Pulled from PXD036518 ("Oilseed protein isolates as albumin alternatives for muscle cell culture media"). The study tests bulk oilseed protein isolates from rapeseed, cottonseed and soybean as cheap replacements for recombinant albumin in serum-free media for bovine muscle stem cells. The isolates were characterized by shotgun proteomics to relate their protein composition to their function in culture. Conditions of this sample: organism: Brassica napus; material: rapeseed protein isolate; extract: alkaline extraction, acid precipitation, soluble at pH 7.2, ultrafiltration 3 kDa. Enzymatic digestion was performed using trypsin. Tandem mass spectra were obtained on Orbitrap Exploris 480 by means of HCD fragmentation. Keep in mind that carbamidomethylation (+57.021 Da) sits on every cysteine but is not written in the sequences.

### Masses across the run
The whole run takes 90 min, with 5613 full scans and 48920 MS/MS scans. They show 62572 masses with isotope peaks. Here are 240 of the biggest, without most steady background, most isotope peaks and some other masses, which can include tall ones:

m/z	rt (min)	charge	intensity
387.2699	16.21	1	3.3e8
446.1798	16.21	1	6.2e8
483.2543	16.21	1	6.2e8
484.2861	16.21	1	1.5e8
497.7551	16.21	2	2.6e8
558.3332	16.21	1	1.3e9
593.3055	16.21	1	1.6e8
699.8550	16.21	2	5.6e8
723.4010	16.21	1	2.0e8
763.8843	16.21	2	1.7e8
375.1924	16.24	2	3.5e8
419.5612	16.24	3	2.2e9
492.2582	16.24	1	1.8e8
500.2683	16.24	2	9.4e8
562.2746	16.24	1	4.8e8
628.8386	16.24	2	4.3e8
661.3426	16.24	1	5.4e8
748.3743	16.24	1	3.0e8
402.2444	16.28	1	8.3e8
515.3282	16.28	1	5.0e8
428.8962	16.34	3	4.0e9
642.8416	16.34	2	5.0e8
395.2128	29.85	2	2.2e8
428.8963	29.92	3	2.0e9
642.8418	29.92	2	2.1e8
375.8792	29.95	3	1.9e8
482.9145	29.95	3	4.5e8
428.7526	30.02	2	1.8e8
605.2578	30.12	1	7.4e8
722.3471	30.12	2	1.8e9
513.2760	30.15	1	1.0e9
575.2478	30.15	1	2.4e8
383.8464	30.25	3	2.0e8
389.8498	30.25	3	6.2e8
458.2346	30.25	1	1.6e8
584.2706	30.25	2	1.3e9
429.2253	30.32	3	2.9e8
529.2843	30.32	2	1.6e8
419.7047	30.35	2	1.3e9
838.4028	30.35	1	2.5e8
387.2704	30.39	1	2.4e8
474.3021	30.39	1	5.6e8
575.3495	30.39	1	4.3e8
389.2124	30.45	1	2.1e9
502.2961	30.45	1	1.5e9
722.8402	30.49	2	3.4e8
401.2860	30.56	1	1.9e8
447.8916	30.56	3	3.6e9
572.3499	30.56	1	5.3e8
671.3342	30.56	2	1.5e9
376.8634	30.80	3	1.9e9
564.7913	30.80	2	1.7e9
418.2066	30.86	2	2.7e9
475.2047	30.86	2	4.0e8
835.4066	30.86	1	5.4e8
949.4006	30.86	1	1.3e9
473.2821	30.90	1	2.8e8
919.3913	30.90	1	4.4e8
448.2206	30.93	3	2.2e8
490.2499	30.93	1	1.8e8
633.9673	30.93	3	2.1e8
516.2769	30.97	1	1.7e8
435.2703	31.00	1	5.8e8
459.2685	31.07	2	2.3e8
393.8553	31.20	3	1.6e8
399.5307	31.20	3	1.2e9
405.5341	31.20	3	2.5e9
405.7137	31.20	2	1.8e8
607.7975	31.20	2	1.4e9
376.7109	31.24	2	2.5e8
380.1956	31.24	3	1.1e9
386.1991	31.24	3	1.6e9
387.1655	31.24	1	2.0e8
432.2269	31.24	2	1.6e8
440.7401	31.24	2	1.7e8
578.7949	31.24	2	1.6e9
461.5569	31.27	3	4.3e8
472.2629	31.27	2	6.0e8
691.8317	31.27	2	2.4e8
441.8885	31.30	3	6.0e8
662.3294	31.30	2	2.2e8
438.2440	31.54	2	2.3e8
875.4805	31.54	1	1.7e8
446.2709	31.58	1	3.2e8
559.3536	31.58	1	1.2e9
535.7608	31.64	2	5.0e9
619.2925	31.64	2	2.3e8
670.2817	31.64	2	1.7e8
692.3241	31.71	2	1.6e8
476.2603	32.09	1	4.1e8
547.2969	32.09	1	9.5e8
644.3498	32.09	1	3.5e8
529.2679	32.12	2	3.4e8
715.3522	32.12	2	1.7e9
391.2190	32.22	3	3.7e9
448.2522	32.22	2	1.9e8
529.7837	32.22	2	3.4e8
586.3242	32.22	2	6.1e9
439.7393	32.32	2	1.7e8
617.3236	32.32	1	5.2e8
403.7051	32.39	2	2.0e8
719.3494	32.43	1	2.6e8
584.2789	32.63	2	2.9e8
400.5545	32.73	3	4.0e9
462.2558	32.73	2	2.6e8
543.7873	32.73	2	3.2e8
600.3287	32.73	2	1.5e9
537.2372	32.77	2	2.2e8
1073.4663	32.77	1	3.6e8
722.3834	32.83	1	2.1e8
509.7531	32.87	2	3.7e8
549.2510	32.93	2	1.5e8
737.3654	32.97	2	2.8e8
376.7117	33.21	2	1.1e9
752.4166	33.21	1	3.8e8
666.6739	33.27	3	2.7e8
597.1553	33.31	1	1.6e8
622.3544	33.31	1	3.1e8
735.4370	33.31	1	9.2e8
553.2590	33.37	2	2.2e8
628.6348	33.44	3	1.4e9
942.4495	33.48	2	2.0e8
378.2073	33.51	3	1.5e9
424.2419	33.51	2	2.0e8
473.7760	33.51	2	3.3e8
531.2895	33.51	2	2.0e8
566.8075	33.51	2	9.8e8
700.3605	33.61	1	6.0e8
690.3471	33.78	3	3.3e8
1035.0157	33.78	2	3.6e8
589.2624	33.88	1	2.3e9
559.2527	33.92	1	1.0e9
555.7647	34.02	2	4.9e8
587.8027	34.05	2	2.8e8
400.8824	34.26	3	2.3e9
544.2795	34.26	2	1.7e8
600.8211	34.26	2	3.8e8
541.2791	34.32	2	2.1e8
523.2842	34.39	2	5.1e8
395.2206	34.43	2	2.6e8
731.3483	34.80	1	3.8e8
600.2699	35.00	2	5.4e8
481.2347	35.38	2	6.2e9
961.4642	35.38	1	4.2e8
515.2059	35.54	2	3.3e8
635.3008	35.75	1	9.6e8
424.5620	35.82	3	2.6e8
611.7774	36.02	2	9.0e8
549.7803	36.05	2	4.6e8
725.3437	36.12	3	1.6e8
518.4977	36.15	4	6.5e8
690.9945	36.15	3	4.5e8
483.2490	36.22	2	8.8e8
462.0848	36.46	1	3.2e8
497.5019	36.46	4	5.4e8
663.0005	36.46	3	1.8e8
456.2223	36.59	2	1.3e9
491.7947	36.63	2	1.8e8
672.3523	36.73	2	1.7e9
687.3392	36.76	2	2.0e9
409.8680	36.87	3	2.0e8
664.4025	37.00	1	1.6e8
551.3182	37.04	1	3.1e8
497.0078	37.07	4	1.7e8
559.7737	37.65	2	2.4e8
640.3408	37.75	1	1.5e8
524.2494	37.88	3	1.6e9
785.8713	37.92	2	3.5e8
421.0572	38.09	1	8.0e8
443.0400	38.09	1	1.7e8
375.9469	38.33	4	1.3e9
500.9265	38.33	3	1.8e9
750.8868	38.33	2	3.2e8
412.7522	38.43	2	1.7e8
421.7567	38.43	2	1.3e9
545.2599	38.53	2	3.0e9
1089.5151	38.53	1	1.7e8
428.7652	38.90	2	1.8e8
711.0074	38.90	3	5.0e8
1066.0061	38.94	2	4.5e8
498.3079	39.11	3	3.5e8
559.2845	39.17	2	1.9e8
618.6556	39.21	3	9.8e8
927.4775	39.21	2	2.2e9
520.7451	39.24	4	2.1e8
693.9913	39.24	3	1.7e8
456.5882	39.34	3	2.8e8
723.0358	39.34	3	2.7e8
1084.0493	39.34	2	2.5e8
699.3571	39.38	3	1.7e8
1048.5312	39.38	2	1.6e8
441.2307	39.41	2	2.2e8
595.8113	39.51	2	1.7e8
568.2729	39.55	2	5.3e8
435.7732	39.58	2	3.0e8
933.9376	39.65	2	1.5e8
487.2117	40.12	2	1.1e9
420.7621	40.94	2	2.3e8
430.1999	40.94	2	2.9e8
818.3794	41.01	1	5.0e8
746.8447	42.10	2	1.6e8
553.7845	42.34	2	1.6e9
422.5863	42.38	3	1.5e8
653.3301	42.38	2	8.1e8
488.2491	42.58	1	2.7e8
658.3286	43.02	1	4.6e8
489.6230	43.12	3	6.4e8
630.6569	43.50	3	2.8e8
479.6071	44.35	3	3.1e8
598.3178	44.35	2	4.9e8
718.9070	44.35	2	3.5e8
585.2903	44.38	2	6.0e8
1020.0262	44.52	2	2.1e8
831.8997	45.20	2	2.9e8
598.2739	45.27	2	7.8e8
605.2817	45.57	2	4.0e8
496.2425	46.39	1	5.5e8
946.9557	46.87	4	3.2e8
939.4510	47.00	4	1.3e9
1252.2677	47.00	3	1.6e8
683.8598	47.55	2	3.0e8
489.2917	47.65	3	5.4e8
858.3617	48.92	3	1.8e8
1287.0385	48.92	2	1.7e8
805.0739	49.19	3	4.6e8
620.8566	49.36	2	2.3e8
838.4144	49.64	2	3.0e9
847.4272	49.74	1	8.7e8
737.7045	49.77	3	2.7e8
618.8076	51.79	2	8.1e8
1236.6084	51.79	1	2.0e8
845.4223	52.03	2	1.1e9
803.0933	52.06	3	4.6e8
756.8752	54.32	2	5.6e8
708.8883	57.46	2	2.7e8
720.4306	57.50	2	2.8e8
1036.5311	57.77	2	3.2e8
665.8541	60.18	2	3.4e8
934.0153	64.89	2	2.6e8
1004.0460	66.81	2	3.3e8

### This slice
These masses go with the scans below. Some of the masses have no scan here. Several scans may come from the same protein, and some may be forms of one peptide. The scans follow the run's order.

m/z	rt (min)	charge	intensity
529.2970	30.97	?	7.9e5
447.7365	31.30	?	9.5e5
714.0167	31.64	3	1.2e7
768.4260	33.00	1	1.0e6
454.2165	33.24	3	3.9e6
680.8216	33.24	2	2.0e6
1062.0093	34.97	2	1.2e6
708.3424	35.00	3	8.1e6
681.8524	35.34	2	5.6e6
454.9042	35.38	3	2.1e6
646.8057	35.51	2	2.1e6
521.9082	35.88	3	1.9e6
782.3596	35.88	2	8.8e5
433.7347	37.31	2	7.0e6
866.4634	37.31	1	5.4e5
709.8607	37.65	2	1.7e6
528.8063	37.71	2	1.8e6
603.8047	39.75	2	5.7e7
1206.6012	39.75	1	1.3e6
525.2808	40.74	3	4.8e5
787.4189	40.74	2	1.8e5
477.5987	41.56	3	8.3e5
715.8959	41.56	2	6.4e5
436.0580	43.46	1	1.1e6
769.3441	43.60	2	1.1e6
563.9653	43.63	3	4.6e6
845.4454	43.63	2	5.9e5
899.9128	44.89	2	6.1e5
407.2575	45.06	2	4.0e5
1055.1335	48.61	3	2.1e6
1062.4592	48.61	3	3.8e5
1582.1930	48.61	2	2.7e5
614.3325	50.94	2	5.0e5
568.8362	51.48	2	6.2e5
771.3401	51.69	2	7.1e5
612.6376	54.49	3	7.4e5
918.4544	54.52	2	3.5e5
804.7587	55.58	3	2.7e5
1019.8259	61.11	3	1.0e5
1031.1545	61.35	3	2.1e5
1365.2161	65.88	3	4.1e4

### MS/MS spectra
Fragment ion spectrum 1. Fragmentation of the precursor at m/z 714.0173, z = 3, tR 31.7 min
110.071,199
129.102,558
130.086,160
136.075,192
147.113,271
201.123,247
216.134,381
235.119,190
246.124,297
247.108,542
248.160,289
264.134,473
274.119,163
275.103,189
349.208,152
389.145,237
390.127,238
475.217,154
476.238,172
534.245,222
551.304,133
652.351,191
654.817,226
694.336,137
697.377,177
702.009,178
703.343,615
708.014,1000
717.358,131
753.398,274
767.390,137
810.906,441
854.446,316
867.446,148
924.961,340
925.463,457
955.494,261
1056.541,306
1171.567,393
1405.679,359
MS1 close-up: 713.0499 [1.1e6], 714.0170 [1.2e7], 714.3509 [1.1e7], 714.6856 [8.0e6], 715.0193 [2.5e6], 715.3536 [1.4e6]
Possible identities:
  QYDISKPHDTTTTTTTTTK	99%
Assignments: {"precursor-H2O+++": 708.014, "y13++": 703.343, "y1-H2O": 129.102, "a2": 264.134, "y17++ 13C": 925.463, "y15++": 810.906, "y11": 1171.567, "int(SK)": 216.134, "y13": 1405.679, "y17++": 924.961, "y8": 854.446, "y10": 1056.541, "y2": 248.160, "y7": 753.398, "y1": 147.113, "y9": 955.494, "int(IS)": 201.123, "b3-NH3": 390.127, "b3-H2O": 389.145, "y12++": 654.817, "b9-NH3++": 534.245, "imm. H": 110.071, "imm. Y": 136.075, "y6": 652.351, "int(PH)": 235.119, "b2-NH3": 275.103, "b8-H2O++": 476.238, "b2-H2O": 274.119, "y1-NH3": 130.086, "y3": 349.208, "y16++": 867.446, "y14++": 767.390, "y5": 551.304, "b6-H2O": 717.358}

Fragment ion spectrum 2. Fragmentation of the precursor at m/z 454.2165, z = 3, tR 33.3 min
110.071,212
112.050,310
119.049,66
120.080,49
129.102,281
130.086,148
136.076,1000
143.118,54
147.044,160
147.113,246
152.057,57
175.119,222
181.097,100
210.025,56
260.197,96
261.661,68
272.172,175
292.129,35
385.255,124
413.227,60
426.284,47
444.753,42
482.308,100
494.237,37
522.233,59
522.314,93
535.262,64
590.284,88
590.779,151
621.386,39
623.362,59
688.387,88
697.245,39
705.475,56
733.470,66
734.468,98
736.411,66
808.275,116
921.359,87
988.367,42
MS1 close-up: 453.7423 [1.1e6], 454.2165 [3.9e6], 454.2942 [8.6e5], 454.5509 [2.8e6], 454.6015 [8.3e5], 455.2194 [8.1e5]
Possible identities:
  YQDEHGEEILK	99%
Assignments: {"imm. Y": 136.076, "y1-H2O": 129.102, "y1": 147.113, "imm. H": 110.071, "y10-NH3++": 590.779, "y1-NH3": 130.086, "y2": 260.197, "y6": 688.387, "y10-H2O++": 590.284, "y9++": 535.262, "y7++": 413.227, "b8": 988.367, "b2": 292.129}

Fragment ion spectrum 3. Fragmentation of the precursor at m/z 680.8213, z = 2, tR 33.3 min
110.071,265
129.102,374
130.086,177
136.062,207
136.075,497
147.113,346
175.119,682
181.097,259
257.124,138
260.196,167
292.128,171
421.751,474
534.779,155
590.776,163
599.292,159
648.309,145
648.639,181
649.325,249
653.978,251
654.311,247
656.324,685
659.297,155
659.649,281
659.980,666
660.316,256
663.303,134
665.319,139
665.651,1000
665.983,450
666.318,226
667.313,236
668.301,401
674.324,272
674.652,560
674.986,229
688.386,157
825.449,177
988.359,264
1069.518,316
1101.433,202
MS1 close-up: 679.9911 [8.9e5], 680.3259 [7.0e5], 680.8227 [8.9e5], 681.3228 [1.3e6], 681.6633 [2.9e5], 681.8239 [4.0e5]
The same neutral mass as scan 2, in a different charge state and at about the same time. Shared peaks include that scan's b2, b8, y1, y2 and y6.
Possible identities:
  YQDEHGEEILK	99%
Assignments: {"imm. Y": 136.075, "y1-H2O": 129.102, "y1": 147.113, "y9": 1069.518, "imm. H": 110.071, "b8": 988.359, "b9": 1101.433, "y7": 825.449, "y1-NH3": 130.086, "b2": 292.128, "y2": 260.196, "y10-NH3++": 590.776, "y10++": 599.292, "y6": 688.386}

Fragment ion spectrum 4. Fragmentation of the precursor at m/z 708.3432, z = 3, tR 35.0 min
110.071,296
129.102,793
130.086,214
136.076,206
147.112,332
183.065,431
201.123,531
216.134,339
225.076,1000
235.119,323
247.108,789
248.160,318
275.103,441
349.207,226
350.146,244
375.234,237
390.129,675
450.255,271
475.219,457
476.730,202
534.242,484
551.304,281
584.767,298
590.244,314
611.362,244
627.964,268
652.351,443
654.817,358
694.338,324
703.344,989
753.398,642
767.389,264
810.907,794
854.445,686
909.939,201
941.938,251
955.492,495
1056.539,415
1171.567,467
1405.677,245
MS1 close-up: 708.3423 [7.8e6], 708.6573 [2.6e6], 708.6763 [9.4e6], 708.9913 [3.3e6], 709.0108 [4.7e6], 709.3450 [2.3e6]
Relative to scan 1, the neutral mass is about 17.02 Da lighter. Shared peaks include scan 1's y9, y10, y11, y12++, y13, y13++, y14++ and y15++.
Possible identities:
  (pyro)-QYDISKPHDTTTTTTTTTK	99%
Assignments: {"y13++": 703.344, "y15++": 810.907, "y1-H2O": 129.102, "a2": 247.108, "y8": 854.445, "b3": 390.129, "y7": 753.398, "int(IS)": 201.123, "y9": 955.492, "b9++": 534.242, "y11": 1171.567, "y6": 652.351, "b2": 275.103, "y10": 1056.539, "y12++": 654.817, "int(SK)": 216.134, "y1": 147.112, "y13-H2O++": 694.338, "int(PH)": 235.119, "y2": 248.160, "b5": 590.244, "b10++": 584.767, "imm. H": 110.071, "y5": 551.304, "y4": 450.255, "y14++": 767.389, "y13": 1405.677, "int(PHD)": 350.146, "y3": 349.207, "y1-NH3": 130.086, "imm. Y": 136.076, "b8++": 476.730}

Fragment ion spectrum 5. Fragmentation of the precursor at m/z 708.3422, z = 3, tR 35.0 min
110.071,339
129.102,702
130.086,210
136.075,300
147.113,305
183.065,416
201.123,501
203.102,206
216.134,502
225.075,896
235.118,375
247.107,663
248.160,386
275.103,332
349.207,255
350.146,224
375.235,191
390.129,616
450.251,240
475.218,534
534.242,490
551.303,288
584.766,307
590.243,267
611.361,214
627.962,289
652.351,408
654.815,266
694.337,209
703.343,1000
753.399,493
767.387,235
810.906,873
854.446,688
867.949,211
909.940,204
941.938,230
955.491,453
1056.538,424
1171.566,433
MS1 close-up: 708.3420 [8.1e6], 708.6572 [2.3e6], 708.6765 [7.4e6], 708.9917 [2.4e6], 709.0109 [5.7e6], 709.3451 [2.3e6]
The same precursor as scan 4 and at about the same time. Shared peaks include that scan's y8, y9, y10, y11, y12++, y13++, y14++ and y15++.
Possible identities:
  (pyro)-QYDISKPHDTTTTTTTTTK	99%
Assignments: {"y13++": 703.343, "y15++": 810.906, "y1-H2O": 129.102, "y8": 854.446, "a2": 247.107, "b3": 390.129, "int(SK)": 216.134, "int(IS)": 201.123, "y7": 753.399, "b9++": 534.242, "y9": 955.491, "y11": 1171.566, "y10": 1056.538, "y6": 652.351, "y2": 248.160, "int(PH)": 235.118, "imm. H": 110.071, "b2": 275.103, "b10++": 584.766, "y1": 147.113, "imm. Y": 136.075, "y5": 551.303, "b5": 590.243, "y12++": 654.815, "y3": 349.207, "y4": 450.251, "y14++": 767.387, "int(PHD)": 350.146, "y1-NH3": 130.086, "y13-H2O++": 694.337, "int(TT)": 203.102}

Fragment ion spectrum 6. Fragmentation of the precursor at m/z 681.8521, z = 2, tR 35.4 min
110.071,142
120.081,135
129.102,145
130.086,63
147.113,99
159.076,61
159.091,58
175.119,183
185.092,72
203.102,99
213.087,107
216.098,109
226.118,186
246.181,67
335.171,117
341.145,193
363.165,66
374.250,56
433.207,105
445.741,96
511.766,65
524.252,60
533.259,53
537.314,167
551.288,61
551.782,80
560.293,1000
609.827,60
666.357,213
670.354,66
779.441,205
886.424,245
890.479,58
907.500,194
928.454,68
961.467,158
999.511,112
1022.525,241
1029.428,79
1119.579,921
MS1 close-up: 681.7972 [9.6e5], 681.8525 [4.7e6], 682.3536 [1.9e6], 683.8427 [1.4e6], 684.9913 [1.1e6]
Possible identities:
  GSVPDQLEYAKR	99%
Assignments: {"y9++": 560.293, "y9": 1119.579, "y8": 1022.525, "y5": 666.357, "y6": 779.441, "y7": 907.500, "int(PDQ)": 341.145, "b3-H2O": 226.118, "y1": 175.119, "y4": 537.314, "int(PD)": 213.087, "y7-NH3++": 445.741, "y9-NH3++": 551.782, "int(PD-CO)": 185.092, "y8++": 511.766, "y9-H2O++": 551.288, "y10++": 609.827, "y7-NH3": 890.479, "y3": 374.250}

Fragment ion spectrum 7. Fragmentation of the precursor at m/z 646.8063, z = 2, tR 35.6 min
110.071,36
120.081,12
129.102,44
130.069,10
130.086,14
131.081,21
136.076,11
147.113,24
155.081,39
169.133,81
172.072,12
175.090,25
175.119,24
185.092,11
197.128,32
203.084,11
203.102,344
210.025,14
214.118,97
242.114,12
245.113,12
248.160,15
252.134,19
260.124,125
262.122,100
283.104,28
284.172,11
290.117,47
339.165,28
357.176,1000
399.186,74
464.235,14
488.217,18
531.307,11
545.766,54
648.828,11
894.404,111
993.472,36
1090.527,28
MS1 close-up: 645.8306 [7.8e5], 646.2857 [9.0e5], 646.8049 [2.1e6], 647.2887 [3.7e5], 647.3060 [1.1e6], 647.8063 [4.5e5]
Possible identities:
  MAPVSEDVSETK	90%
Assignments: {"y8": 894.404, "y10++": 545.766, "y1-H2O": 129.102, "y9": 993.472, "y10": 1090.527, "a2": 175.090, "y1": 147.113, "y2": 248.160, "y4": 464.235, "y1-NH3": 130.086, "b2": 203.084}

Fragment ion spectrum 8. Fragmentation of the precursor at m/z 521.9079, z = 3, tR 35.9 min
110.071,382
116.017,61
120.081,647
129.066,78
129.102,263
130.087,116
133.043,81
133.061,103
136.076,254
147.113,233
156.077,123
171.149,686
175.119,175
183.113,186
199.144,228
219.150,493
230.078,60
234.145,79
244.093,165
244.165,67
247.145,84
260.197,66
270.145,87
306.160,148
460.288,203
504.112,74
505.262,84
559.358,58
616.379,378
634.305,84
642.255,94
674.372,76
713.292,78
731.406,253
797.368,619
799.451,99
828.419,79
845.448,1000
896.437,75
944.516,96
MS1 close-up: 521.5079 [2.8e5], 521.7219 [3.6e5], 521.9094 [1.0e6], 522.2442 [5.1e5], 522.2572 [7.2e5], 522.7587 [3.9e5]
Possible identities:
  QTYHEACGEDLLK	85%
Assignments: {"imm. H": 110.071, "y1-H2O": 129.102, "imm. Y": 136.076, "y1": 147.113, "y1-NH3": 130.087, "b5-NH3": 642.255, "imm. C(cam)": 133.043, "b6-NH3": 713.292, "y6": 674.372, "y2": 260.197}

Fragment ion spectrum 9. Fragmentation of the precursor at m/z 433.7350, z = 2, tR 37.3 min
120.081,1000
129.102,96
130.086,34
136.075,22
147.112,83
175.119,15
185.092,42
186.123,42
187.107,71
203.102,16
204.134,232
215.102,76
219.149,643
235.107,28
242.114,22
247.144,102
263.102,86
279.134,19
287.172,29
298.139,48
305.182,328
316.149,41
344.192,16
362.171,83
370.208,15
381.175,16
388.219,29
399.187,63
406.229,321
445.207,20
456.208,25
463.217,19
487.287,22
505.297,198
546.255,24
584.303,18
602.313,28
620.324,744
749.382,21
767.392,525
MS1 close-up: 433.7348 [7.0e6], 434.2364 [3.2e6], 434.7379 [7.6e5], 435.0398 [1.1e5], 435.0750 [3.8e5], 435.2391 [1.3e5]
Possible identities:
  VFDVTTGK	99%
Assignments: {"imm. F": 120.081, "y6": 620.324, "a2": 219.149, "y7": 767.392, "y3": 305.182, "y4": 406.229, "y2": 204.134, "y5": 505.297, "b2": 247.144, "y1-H2O": 129.102, "int(FD)": 263.102, "b3": 362.171, "y1": 147.112, "int(DV)": 215.102, "y2-NH3": 187.107, "int(DVT-H2O)": 298.139, "y2-H2O": 186.123, "int(TT-H2O)": 185.092, "int(DVT)": 316.149, "y1-NH3": 130.086, "y4-H2O": 388.219, "y3-H2O": 287.172, "y6-H2O": 602.313, "int(FD-CO)": 235.107, "y5-H2O": 487.287, "y7-H2O": 749.382, "int(FDVT)": 463.217, "int(TT)": 203.102}

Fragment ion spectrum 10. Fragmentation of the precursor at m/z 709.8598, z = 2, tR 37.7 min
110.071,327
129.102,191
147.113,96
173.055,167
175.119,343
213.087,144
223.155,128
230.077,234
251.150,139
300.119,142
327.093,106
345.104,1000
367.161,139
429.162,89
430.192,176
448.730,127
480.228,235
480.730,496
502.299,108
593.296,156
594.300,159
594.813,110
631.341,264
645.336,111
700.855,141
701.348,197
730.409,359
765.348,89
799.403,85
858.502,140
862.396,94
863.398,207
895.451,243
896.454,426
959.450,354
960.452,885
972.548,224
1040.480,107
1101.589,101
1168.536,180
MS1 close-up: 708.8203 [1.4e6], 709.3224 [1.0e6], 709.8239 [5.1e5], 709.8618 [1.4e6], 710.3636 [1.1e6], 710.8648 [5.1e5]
Possible identities:
  (ac)-STSENKVEIVDR	99%
Assignments: {"y6": 730.409, "y1": 175.119, "y5": 631.341, "y8": 972.548, "precursor-NH3++": 701.348, "b2-H2O": 213.087, "b3-H2O": 300.119, "precursor-H2O++": 700.855, "y7": 858.502, "y11++": 645.336, "y10++": 594.813, "y4": 502.299, "y9": 1101.589, "b4-H2O": 429.162}
Probable second peptide in the scan: DGGDIPPGDPTTM(ox)K, 2+, precursor 708.82. Ions: y1 147.113, b2 173.055, b3 230.077, b4 345.104, y5 593.296, y7 765.348, y8 862.396, y9 959.450

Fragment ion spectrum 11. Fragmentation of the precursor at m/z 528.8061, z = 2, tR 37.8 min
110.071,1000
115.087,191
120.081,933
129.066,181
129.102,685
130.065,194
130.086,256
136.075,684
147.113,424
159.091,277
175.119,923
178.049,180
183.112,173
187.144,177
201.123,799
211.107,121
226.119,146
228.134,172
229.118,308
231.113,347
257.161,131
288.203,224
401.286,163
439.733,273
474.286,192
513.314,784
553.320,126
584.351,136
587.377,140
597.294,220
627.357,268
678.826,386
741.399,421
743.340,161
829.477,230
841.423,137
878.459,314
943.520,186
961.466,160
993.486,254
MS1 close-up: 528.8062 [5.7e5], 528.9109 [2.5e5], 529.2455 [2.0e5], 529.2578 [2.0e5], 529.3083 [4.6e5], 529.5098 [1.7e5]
Possible identities:
  LNNQLEVVK	90%
Assignments: {"y1-H2O": 129.102, "y1": 147.113, "y1-NH3": 130.086, "y7": 829.477, "y8": 943.520, "b2": 228.134, "y5": 587.377, "b2-NH3": 211.107}

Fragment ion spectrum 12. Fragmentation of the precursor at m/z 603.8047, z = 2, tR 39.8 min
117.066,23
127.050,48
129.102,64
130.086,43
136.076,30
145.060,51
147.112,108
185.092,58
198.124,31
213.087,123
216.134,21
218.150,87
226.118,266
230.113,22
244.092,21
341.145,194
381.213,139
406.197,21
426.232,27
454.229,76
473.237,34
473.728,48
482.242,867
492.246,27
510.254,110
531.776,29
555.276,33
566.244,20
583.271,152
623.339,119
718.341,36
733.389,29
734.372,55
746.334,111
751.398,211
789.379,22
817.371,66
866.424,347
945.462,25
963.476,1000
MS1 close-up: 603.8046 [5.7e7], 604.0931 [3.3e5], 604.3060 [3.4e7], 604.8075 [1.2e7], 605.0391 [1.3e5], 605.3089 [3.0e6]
Compared with scan 6, the neutral mass is about 156.09 Da lighter. Moved by the same mass: scan 6's y3 to 218.150 (y2 here), y4 to 381.213 (y3 here), y5 to 510.254 (y4 here), y6 to 623.339 (y5 here), y7 to 751.398 (y6 here).
Possible identities:
  GSVPDQLEYAK	99%
Assignments: {"y8": 963.476, "y8++": 482.242, "y7": 866.424, "b3-H2O": 226.118, "y6": 751.398, "int(PDQ)": 341.145, "int(PDQLE)": 583.271, "y3": 381.213, "int(PD)": 213.087, "y5": 623.339, "int(PDQLEY)": 746.334, "y4": 510.254, "y1": 147.112, "y2": 218.150, "int(PDQL)": 454.229, "y1-H2O": 129.102, "int(PD-CO)": 185.092, "y6-NH3": 734.372, "b2": 145.060, "y8-NH3++": 473.728, "b2-H2O": 127.050, "y1-NH3": 130.086, "y8-H2O++": 473.237, "imm. Y": 136.076, "y9++": 531.776, "y6-H2O": 733.389, "y4-H2O": 492.246, "y8-H2O": 945.462, "a2": 117.066, "int(LEY)": 406.197, "a3": 216.134, "int(DQ)": 244.092}

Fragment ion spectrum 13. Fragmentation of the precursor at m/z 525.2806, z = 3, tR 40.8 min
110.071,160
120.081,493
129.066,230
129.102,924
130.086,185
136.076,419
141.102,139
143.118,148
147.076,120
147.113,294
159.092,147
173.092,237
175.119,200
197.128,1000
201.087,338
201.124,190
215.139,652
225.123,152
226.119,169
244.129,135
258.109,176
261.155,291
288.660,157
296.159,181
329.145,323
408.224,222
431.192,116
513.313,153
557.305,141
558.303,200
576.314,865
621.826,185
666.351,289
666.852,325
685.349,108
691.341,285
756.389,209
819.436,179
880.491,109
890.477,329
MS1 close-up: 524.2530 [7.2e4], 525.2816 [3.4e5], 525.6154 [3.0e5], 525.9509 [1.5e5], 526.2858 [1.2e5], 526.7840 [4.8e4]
Possible identities:
  ELAEQIAKDPAFNK	99%
Assignments: {"y1-H2O": 129.102, "y5": 576.314, "a2": 215.139, "imm. F": 120.081, "int(AE)": 201.087, "y8": 890.477, "y12++ 13C": 666.852, "int(AEQ)": 329.145, "y1": 147.113, "y2": 261.155, "y12++": 666.351, "y6": 691.341, "int(AE-CO)": 173.092, "y3": 408.224, "y1-NH3": 130.086, "y11-H2O++": 621.826, "b3-H2O": 296.159, "y7": 819.436, "int(EQ)": 258.109, "y5++": 288.660, "b2-H2O": 225.123, "y10-H2O++": 557.305, "y2-NH3": 244.129, "int(DPAF)": 431.192}

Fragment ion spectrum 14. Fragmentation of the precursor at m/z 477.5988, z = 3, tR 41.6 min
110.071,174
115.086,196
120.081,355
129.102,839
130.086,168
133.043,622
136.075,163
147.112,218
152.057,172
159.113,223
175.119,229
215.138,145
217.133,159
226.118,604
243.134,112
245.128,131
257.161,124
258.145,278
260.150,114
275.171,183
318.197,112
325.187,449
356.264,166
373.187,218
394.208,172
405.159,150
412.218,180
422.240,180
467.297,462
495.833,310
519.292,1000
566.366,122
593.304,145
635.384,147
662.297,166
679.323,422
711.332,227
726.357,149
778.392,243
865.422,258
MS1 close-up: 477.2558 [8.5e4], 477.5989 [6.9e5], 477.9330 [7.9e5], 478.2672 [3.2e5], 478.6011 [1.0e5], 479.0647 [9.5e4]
Possible identities:
  KIPQVSVCPFQK	99%
Assignments: {"y4": 519.292, "y1-H2O": 129.102, "imm. C(cam)": 133.043, "int(PQ)": 226.118, "b4": 467.297, "int(PQV)": 325.187, "y5": 679.323, "imm. F": 120.081, "y2-NH3": 258.145, "y7": 865.422, "y6": 778.392, "y1": 147.112, "int(PFQ)": 373.187, "y2": 275.171, "y3": 422.240, "int(PQVS)": 412.218, "y1-NH3": 130.086, "y5-NH3": 662.297, "int(PF-CO)": 217.133, "int(CPF)": 405.159, "b6-H2O": 635.384, "int(PF)": 245.128, "y2-H2O": 257.161, "b5": 566.366, "y4++": 260.150, "b6-H2O++": 318.197}

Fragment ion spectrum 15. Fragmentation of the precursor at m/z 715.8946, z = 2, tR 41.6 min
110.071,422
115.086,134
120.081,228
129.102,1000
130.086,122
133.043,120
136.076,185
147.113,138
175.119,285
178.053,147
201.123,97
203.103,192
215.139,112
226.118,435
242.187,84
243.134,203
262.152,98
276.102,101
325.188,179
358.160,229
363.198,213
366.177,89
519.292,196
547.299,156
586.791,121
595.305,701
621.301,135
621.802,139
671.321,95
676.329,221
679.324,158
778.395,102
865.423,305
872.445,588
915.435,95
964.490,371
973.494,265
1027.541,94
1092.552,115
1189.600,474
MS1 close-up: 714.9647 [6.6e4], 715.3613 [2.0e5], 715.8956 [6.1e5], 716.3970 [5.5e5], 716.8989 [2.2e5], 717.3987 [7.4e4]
Same neutral mass as scan 14, at another charge and at about the same time. Recurring here: scan 14's y1, y4, y5, y6 and y7.
Possible identities:
  KIPQVSVCPFQK	99%
Assignments: {"y1-H2O": 129.102, "y10++": 595.305, "y10": 1189.600, "y8": 964.490, "y7": 865.423, "imm. F": 120.081, "y4": 519.292, "int(PQV)": 325.188, "y5": 679.324, "y1": 147.113, "y1-NH3": 130.086, "y10-NH3++": 586.791, "imm. C(cam)": 133.043, "y9": 1092.552, "y6": 778.395, "int(PQVSVC)": 671.321, "b2": 242.187}

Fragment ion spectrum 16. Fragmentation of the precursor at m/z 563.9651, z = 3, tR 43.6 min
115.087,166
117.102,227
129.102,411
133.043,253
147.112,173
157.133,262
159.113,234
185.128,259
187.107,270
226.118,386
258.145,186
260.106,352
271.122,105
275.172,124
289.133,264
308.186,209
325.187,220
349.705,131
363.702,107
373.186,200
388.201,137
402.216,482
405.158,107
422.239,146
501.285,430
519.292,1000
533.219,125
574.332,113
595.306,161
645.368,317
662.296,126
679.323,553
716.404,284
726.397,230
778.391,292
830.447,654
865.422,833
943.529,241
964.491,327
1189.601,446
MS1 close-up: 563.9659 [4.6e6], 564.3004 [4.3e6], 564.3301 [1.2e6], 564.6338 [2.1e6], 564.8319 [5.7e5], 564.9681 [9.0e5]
Against scan 15, the neutral mass is about 259.10 Da heavier. Recurring here: scan 15's y1, y4, y5, y6, y7, y8, y10 and y10++. Moved by the same mass: that scan's b2 to 501.285 (b4 here).
Possible identities:
  VCKIPQVSVCPFQK	99%
Assignments: {"y4": 519.292, "y7": 865.422, "y5": 679.323, "int(CKI)": 402.216, "y10": 1189.601, "b4": 501.285, "y1-H2O": 129.102, "int(PQ)": 226.118, "b2": 260.106, "y8": 964.491, "y6": 778.391, "int(VS)": 187.107, "int(CK)": 289.133, "imm. C(cam)": 133.043, "int(VS-CO)": 159.113, "b6": 726.397, "int(PQV)": 325.187, "int(PFQ)": 373.186, "y2-NH3": 258.145, "y1": 147.112, "y10++": 595.306, "y3": 422.239, "b3": 388.201, "y5-NH3": 662.296, "int(CPFQ)": 533.219, "y2": 275.172, "int(CPF)": 405.158, "b6++": 363.702}
Probable second peptide in the scan: ALINAAQLSAR, 2+, precursor 564.33. Ions: b2 185.128, y5 574.332, y6 645.368, y7 716.404, y8 830.447, y9 943.529

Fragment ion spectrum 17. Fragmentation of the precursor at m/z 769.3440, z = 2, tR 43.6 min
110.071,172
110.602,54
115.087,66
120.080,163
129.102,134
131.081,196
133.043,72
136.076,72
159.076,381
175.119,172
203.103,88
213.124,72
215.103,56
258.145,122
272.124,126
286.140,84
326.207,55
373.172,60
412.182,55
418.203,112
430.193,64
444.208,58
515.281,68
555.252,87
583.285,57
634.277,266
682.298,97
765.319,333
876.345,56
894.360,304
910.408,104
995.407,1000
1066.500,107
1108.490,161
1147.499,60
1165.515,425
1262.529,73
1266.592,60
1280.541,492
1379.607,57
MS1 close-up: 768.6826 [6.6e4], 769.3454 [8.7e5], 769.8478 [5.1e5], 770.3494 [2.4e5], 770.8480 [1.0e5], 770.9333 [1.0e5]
Possible identities:
  SAVDGLTEMSENER	99%
Assignments: {"y8": 995.407, "y11": 1280.541, "y10": 1165.515, "b2": 159.076, "y6": 765.319, "y7": 894.360, "y5": 634.277, "a2": 131.081, "y1": 175.119, "y9": 1108.490, "int(VDG)": 272.124, "b3": 258.145, "y3": 418.203, "int(AVD)": 286.140, "y11-H2O": 1262.529, "b5": 430.193, "y10-H2O": 1147.499, "b4": 373.172, "y12": 1379.607, "y7-H2O": 876.345, "int(VD)": 215.103, "b5-H2O": 412.182}

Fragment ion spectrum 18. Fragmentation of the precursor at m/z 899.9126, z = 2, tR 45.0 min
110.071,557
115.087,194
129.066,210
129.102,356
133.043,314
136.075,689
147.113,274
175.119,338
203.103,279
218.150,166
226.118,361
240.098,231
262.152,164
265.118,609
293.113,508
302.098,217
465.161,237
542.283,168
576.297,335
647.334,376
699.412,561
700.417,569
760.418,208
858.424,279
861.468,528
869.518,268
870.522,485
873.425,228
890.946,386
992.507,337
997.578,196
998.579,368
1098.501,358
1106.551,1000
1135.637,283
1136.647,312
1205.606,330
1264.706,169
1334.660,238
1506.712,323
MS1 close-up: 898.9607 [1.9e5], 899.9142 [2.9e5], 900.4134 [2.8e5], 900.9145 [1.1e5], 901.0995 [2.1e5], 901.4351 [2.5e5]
Possible identities:
  YEGDEVNMTLATQEAK	99%
Assignments: {"y10": 1106.551, "imm. Y": 136.075, "a2": 265.118, "y8": 861.468, "b2": 293.113, "y6": 647.334, "y1-H2O": 129.102, "y9": 992.507, "y5": 576.297, "y14": 1506.712, "y1": 147.113, "y12": 1334.660, "b4": 465.161, "int(EGD)": 302.098, "y7": 760.418, "y2": 218.150}

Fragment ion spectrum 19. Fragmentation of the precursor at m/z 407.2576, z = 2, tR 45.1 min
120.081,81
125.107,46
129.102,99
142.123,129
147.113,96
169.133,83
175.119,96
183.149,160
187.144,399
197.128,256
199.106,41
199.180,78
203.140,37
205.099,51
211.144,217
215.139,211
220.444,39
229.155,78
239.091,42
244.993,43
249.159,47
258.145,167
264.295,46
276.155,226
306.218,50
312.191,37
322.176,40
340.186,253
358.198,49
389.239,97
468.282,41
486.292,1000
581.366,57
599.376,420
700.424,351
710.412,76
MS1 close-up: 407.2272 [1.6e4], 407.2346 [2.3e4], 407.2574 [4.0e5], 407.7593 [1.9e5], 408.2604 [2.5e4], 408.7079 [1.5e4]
Possible identities:
  LTLPLEK	95%
Assignments: {"y4": 486.292, "y5": 599.376, "a2": 187.144, "y6": 700.424, "b2-H2O": 197.128, "int(PLE)": 340.186, "y2": 276.155, "int(LP)": 211.144, "b2": 215.139, "y2-H2O": 258.145, "int(LP-CO)": 183.149, "y1-H2O": 129.102, "y3": 389.239, "y1": 147.113, "y5-H2O": 581.366, "y4-H2O": 468.282, "int(PLE-H2O)": 322.176, "int(TLP)": 312.191}

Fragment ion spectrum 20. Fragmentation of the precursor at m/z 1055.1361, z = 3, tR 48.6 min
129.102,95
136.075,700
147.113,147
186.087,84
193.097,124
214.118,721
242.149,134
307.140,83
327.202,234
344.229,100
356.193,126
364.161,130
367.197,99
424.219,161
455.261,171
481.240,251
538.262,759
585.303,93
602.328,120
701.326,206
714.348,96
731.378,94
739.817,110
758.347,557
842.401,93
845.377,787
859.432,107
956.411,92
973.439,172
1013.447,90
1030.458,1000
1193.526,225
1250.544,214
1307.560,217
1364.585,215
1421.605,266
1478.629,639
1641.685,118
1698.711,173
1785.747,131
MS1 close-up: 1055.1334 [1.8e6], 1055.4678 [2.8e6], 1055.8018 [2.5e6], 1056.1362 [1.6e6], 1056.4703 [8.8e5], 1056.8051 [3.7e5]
Possible identities:
  VNIQFEGAGGGYGQSGYGGGGGYGQSGYGGGGYK	99%
Assignments: {"y11": 1030.458, "y9": 845.377, "y6": 538.262, "b2": 214.118, "imm. Y": 136.075, "y17": 1478.629, "y8": 758.347, "y16": 1421.605, "y5": 481.240, "b3": 327.202, "y12": 1193.526, "y14": 1307.560, "y15": 1364.585, "y13": 1250.544, "y7": 701.326, "y19": 1698.711, "y10": 973.439, "b4": 455.261, "y4": 424.219, "y1": 147.113, "int(IQ)": 242.149, "y20": 1785.747, "int(NIQ)": 356.193, "b5": 602.328, "y18": 1641.685, "y17++": 739.817, "b8": 859.432, "y3": 367.197, "b6-NH3": 714.348, "y1-H2O": 129.102, "b6": 731.378, "b5-NH3": 585.303, "b8-NH3": 842.401, "y10-NH3": 956.411, "int(GQ)": 186.087}

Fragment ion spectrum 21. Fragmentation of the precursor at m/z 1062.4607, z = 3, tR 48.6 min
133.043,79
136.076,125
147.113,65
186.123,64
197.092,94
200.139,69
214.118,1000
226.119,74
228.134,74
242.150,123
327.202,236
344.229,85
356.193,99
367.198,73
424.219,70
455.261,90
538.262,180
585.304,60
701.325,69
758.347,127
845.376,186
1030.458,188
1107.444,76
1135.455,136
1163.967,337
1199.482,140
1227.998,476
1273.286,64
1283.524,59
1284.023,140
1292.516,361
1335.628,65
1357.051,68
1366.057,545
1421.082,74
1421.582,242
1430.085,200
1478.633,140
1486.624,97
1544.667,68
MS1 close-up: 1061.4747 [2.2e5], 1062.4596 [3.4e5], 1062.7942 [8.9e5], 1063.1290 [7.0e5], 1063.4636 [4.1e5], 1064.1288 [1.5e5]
Possible identities: not identified

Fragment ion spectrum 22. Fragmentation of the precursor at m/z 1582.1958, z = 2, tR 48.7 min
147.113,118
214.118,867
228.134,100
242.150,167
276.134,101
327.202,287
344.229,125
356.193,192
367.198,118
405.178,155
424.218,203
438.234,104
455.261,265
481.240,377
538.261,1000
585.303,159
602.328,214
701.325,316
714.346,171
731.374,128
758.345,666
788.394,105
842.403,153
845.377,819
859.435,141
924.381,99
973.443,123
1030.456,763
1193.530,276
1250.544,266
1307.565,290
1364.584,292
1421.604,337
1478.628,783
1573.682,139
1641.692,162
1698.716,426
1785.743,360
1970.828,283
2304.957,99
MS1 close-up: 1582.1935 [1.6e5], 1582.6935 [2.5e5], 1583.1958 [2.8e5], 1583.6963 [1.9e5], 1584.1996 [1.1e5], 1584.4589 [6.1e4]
The same neutral mass as scan 20, in a different charge state and at about the same time. Shared peaks include scan 20's y13, y14, y15, y16, y17, y18, y19 and y20.
Possible identities:
  VNIQFEGAGGGYGQSGYGGGGGYGQSGYGGGGYK	99%
Assignments: {"y6": 538.261, "b2": 214.118, "y9": 845.377, "y17": 1478.628, "y11": 1030.456, "y8": 758.345, "y19": 1698.716, "y5": 481.240, "y20": 1785.743, "y16": 1421.604, "y7": 701.325, "y15": 1364.584, "y14": 1307.565, "b3": 327.202, "y12": 1193.530, "y13": 1250.544, "b4": 455.261, "b5": 602.328, "y4": 424.218, "int(NIQ)": 356.193, "b6-NH3": 714.346, "int(IQ)": 242.150, "y18": 1641.692, "b5-NH3": 585.303, "int(QFE)": 405.178, "b8-NH3": 842.403, "b8": 859.435, "precursor-NH3++": 1573.682, "b6": 731.374, "y10": 973.443, "y3": 367.198, "y1": 147.113, "b7": 788.394, "b4-NH3": 438.234, "int(QF)": 276.134, "int(NI)": 228.134, "y26": 2304.957}

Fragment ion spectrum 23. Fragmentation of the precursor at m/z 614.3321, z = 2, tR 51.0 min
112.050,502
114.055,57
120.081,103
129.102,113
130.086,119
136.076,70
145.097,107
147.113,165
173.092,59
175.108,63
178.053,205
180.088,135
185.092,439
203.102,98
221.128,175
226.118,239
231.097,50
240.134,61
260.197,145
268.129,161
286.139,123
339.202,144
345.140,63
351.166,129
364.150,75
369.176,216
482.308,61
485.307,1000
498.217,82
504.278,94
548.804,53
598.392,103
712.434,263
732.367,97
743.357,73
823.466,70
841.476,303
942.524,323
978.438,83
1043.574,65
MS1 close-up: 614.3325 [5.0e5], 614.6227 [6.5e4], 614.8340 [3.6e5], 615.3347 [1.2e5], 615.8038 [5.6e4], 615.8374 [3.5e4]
Possible identities:
  (ac)-AATTENLPQLK	99%
Assignments: {"y4": 485.307, "b2": 185.092, "y8": 942.524, "y7": 841.476, "y6": 712.434, "int(PQ)": 226.118, "b4-H2O": 369.176, "y1": 147.113, "b3-H2O": 268.129, "y2": 260.197, "int(LPQ)": 339.202, "b3": 286.139, "y1-NH3": 130.086, "y1-H2O": 129.102, "int(AT-CO)": 145.097, "y5": 598.392, "int(TT)": 203.102, "b5-H2O": 498.217, "b7": 743.357, "y7-H2O": 823.466, "y9": 1043.574, "int(TEN)": 345.140, "int(TT-CO)": 175.108, "int(AT)": 173.092, "b1": 114.055, "y10-H2O++": 548.804, "int(TE)": 231.097}

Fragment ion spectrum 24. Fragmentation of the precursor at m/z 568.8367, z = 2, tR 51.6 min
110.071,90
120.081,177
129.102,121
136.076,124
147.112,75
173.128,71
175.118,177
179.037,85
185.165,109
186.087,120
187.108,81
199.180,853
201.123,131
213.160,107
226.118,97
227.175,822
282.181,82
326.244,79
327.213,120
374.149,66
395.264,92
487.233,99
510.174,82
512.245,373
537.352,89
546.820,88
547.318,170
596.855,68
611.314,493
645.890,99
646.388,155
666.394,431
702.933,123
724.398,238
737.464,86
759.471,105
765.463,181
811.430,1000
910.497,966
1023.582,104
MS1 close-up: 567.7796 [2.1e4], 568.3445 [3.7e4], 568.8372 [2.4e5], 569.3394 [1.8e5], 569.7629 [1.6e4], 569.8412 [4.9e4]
Possible identities:
  LLVSLVSSYR	99%
Assignments: {"y7": 811.430, "y8": 910.497, "a2": 199.180, "b2": 227.175, "y5": 611.314, "y4": 512.245, "y6": 724.398, "y1": 175.118, "int(SL)": 201.123, "imm. Y": 136.076, "int(LV-CO)": 185.165, "int(LV)": 213.160, "y9": 1023.582, "b4-H2O": 395.264, "int(VS)": 187.108, "b3": 326.244, "int(SL-CO)": 173.128}

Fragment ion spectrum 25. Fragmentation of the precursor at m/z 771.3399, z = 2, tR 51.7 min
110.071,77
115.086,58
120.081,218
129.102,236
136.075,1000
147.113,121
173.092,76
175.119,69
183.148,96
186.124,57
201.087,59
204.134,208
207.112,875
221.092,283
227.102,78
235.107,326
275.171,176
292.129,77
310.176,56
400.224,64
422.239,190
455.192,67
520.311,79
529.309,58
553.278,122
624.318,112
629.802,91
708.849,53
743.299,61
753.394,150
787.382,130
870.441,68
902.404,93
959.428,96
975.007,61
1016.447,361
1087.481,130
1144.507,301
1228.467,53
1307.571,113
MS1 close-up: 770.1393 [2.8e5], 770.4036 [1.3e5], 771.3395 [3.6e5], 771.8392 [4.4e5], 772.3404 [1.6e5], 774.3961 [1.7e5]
Possible identities:
  SFYGAGGDYAMFAGK	99%
Assignments: {"imm. Y": 136.075, "a2": 207.112, "y10": 1016.447, "b2": 235.107, "y12": 1144.507, "int(YG)": 221.092, "y1-H2O": 129.102, "imm. F": 120.081, "y2": 204.134, "y4": 422.239, "y3": 275.171, "y7": 787.382, "y11": 1087.481, "y5": 553.278, "y1": 147.113, "y13": 1307.571, "y6": 624.318, "y9": 959.428, "y8": 902.404, "int(YGA)": 292.129, "b4": 455.192, "y2-H2O": 186.124}

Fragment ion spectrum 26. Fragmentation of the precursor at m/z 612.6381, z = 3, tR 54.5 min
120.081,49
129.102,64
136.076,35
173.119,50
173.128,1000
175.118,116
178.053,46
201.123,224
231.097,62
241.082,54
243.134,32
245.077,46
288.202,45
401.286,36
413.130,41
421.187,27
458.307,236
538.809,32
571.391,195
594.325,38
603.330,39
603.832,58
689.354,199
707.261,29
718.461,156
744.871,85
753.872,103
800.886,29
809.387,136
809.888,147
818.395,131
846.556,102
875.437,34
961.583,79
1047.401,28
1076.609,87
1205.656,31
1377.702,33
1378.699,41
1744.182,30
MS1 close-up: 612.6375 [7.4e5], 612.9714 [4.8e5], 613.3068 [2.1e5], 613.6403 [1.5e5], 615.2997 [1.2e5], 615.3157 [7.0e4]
Possible identities:
  SLEEGDEDDKFLGLLR	99%
Assignments: {"a2": 173.128, "y4": 458.307, "b2": 201.123, "y12++": 689.354, "y5": 571.391, "y6": 718.461, "y14-NH3++": 809.888, "y14-H2O++": 809.387, "y14++": 818.395, "y1": 175.118, "y13++": 753.872, "y7": 846.556, "y9": 1076.609, "y13-H2O++": 744.871, "y8": 961.583, "y10++ 13C": 603.832, "imm. F": 120.081, "int(DE)": 245.077, "y2": 288.202, "y12 13C": 1378.699, "y10++": 603.330, "y10-H2O++": 594.325, "y3": 401.286, "y12": 1377.702, "y9++": 538.809, "int(LE)": 243.134, "y10": 1205.656}

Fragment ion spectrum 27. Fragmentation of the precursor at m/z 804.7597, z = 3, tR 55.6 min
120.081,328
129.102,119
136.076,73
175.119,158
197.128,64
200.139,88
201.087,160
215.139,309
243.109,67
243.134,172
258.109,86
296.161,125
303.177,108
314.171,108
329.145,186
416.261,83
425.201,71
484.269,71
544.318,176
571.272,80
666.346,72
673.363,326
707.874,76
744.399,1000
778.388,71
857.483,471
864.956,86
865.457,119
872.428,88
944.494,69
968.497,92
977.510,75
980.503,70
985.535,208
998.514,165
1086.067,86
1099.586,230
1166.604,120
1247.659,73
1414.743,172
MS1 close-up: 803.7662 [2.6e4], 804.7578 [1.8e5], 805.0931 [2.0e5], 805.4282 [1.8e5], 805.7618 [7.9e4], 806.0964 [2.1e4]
Possible identities:
  ELAEQIAKDPAFNQLAEQLQR	99%
Assignments: {"y6": 744.399, "y7": 857.483, "imm. F": 120.081, "y5": 673.363, "a2": 215.139, "y9": 1099.586, "y8": 985.535, "int(AEQ)": 329.145, "y4": 544.318, "b2": 243.134, "y12": 1414.743, "b9": 998.514, "int(AE)": 201.087, "y1": 175.119, "b3-H2O": 296.161, "b11": 1166.604, "y15++ 13C": 865.457, "b3": 314.171, "y2": 303.177, "int(AK)": 200.139, "int(EQ)": 258.109, "y15++": 864.956, "y3": 416.261, "b5": 571.272, "y12++": 707.874, "b6-H2O": 666.346, "b14++": 778.388, "b4-H2O": 425.201, "y8-H2O++": 484.269, "b9-H2O": 980.503, "int(NQ)": 243.109}

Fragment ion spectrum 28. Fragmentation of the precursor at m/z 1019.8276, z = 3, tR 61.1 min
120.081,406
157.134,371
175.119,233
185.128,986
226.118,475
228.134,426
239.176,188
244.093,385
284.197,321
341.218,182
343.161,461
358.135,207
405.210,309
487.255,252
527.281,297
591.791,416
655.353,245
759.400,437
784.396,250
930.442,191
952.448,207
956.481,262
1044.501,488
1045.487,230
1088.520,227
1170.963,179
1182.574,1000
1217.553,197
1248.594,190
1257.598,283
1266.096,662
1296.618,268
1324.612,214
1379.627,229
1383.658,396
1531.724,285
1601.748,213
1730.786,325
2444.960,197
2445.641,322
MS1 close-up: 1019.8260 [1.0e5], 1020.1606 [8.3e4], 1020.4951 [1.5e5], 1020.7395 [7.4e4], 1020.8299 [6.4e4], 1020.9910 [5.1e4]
Possible identities:
  ALVQDPQMSPFLEAFSNPETAEHLTER	99%
Assignments: {"y10": 1182.574, "b2": 185.128, "y22++": 1266.096, "y18++": 1044.501, "int(PQ)": 226.118, "int(VQD)": 343.161, "int(VQ)": 228.134, "y10++": 591.791, "imm. F": 120.081, "y12": 1383.658, "int(QD)": 244.093, "a2": 157.134, "y15": 1730.786, "b3": 284.197, "y3": 405.210, "b5": 527.281, "y22-NH3++": 1257.598, "y11": 1296.618, "y8": 956.481, "int(PFLE)": 487.255, "y6": 784.396, "y5": 655.353, "y1": 175.119, "y14": 1601.748, "b9-H2O": 952.448, "y21++": 1217.553, "int(LVQ)": 341.218}

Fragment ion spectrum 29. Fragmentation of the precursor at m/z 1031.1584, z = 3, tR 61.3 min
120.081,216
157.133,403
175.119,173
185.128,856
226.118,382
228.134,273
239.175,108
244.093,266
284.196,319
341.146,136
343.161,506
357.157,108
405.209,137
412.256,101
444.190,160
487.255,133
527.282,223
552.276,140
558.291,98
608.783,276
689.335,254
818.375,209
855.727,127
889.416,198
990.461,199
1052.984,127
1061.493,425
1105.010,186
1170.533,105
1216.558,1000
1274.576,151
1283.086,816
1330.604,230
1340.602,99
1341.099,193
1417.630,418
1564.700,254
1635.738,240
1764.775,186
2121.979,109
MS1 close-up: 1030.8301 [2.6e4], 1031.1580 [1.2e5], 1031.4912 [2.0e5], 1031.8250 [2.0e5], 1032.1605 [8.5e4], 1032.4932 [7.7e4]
Possible identities:
  ALVQDPQMSPFLEAFSNPETAEHFTER	99%
Assignments: {"y10": 1216.558, "b2": 185.128, "y22++": 1283.086, "int(VQD)": 343.161, "y18++": 1061.493, "y12": 1417.630, "a2": 157.133, "int(PQ)": 226.118, "b3": 284.196, "y10++": 608.783, "int(VQ)": 228.134, "int(QD)": 244.093, "y13": 1564.700, "y5": 689.335, "y14": 1635.738, "y11": 1330.604, "b5": 527.282, "imm. F": 120.081, "y6": 818.375, "y8": 990.461, "y7": 889.416, "y23++ 13C": 1341.099, "y15": 1764.775, "y19++": 1105.010, "y1": 175.119, "int(PQMS)": 444.190, "y22-NH3++": 1274.576, "y4": 552.276, "y3": 405.209, "int(QDP)": 341.146, "int(PFLE)": 487.255, "y18-NH3++": 1052.984, "y18": 2121.979, "int(PQM)": 357.157, "y20++": 1170.533, "b4": 412.256, "y23++": 1340.602, "int(PFLEA)": 558.291}

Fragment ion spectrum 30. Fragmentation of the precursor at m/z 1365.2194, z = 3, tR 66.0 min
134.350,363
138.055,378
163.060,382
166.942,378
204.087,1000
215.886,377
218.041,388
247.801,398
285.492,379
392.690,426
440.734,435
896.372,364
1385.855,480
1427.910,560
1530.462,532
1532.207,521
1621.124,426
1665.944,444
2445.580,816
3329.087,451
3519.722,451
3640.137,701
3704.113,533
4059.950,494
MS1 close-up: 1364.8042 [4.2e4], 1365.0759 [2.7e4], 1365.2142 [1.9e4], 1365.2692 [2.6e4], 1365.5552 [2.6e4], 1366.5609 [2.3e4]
Possible identities: no confident match

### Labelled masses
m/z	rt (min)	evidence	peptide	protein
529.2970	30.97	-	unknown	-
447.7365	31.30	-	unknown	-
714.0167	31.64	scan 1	QYDISKPHDTTTTTTTTTK	Oleosin (A0ABQ8DJ08)
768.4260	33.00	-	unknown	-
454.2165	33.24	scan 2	YQDEHGEEILK	Annexin (A0ABQ8DCE3)
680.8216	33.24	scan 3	YQDEHGEEILK	Annexin (A0ABQ8DCE3)
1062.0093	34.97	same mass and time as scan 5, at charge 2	(pyro)-QYDISKPHDTTTTTTTTTK	Oleosin (A0ABQ8DJ08)
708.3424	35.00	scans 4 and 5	(pyro)-QYDISKPHDTTTTTTTTTK	Oleosin (A0ABQ8DJ08)
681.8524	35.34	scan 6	GSVPDQLEYAKR	Oleosin (A0ABQ8DJ08)
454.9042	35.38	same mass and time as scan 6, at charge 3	GSVPDQLEYAKR	Oleosin (A0ABQ8DJ08)
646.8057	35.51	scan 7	MAPVSEDVSETK	UTP--glucose-1-phosphate uridylyltransferase (A0A078I219)
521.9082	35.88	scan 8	QTYHEACGEDLLK	Annexin (A0ABQ8DCE3)
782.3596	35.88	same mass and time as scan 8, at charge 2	QTYHEACGEDLLK	Annexin (A0ABQ8DCE3)
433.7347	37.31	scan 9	VFDVTTGK	hypothetical protein (A0A078HH09)
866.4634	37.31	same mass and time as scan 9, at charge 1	VFDVTTGK	hypothetical protein (A0A078HH09)
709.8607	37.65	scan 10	(ac)-STSENKVEIVDR	6,7-dimethyl-8-ribityllumazine synthase, chloroplastic (A0A816JS81)
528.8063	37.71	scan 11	LNNQLEVVK	hypothetical protein (A0A078GHF5)
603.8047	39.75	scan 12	GSVPDQLEYAK	Oleosin (A0ABQ8DJ08)
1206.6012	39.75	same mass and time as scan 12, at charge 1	GSVPDQLEYAK	Oleosin (A0ABQ8DJ08)
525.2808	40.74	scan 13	ELAEQIAKDPAFNK	a variant or close relative of hypothetical protein (A0A078GHF5)
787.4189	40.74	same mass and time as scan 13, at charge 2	ELAEQIAKDPAFNK	a variant or close relative of hypothetical protein (A0A078GHF5)
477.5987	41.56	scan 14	KIPQVSVCPFQK	NAPB
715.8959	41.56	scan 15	KIPQVSVCPFQK	NAPB
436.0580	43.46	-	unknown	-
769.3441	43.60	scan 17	SAVDGLTEMSENER	UTP--glucose-1-phosphate uridylyltransferase (A0A078I219)
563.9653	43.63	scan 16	VCKIPQVSVCPFQK	NAPB
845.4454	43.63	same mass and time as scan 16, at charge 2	VCKIPQVSVCPFQK	NAPB
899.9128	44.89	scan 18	YEGDEVNMTLATQEAK	a variant or close relative of Annexin (A0ABQ8DCE3)
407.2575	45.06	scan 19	LTLPLEK	6,7-dimethyl-8-ribityllumazine synthase, chloroplastic (A0A816JS81)
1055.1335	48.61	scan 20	VNIQFEGAGGGYGQSGYGGGGGYGQSGYGGGGYK	Oleosin (A0ABQ8DJ08)
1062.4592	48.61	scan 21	unknown	-
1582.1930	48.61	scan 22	VNIQFEGAGGGYGQSGYGGGGGYGQSGYGGGGYK	Oleosin (A0ABQ8DJ08)
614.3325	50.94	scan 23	(ac)-AATTENLPQLK	UTP--glucose-1-phosphate uridylyltransferase (A0A078I219)
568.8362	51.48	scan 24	LLVSLVSSYR	Annexin (A0ABQ8DCE3)
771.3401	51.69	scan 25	SFYGAGGDYAMFAGK	hypothetical protein (A0A078HH09)
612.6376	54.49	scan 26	SLEEGDEDDKFLGLLR	Annexin (A0ABQ8DCE3)
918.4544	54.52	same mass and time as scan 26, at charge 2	SLEEGDEDDKFLGLLR	Annexin (A0ABQ8DCE3)
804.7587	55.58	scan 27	ELAEQIAKDPAFNQLAEQLQR	hypothetical protein (A0A078GHF5)
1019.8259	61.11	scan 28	ALVQDPQMSPFLEAFSNPETAEHLTER	hypothetical protein (A0A078GHF5)
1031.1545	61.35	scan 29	ALVQDPQMSPFLEAFSNPETAEHFTER	a variant or close relative of hypothetical protein (A0A078GHF5)
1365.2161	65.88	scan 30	unknown	-

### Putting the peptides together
- Scans 1, 4, 5, 6, 12, 20 and 22: 4 peptides of Oleosin (HID58_015078, A0ABQ8DJ08). These scans cover residues 25-58, 153-164 and 193-211 of its 220 residues.
- Scans 2, 3, 8, 18, 24 and 26: 5 peptides of Annexin (HID58_018724, A0ABQ8DCE3) or of its close relatives.
- Scans 7, 17 and 23: 3 peptides of UTP--glucose-1-phosphate uridylyltransferase (BnaA05g32480D, A0A078I219). These scans cover residues 2-26 and 63-74 of its 719 residues.
- Scans 9 and 25: 2 peptides of hypothetical protein (BnaC04g37460D, A0A078HH09). These scans cover residues 28-50 of its 100 residues.
- Scans 10 and 19: 2 peptides of 6,7-dimethyl-8-ribityllumazine synthase, chloroplastic (DARMORV10_C04P70870.1, A0A816JS81). These scans cover residues 236-247 and 395-401 of its 628 residues.
- Scans 11, 13, 27, 28 and 29: 5 peptides of hypothetical protein (BnaA08g14990D, A0A078GHF5) or of its close relatives.
- Scans 14, 15 and 16: 2 peptides of Napin-B (NAPB, P27740). These scans cover residues 158-171 of its 178 residues.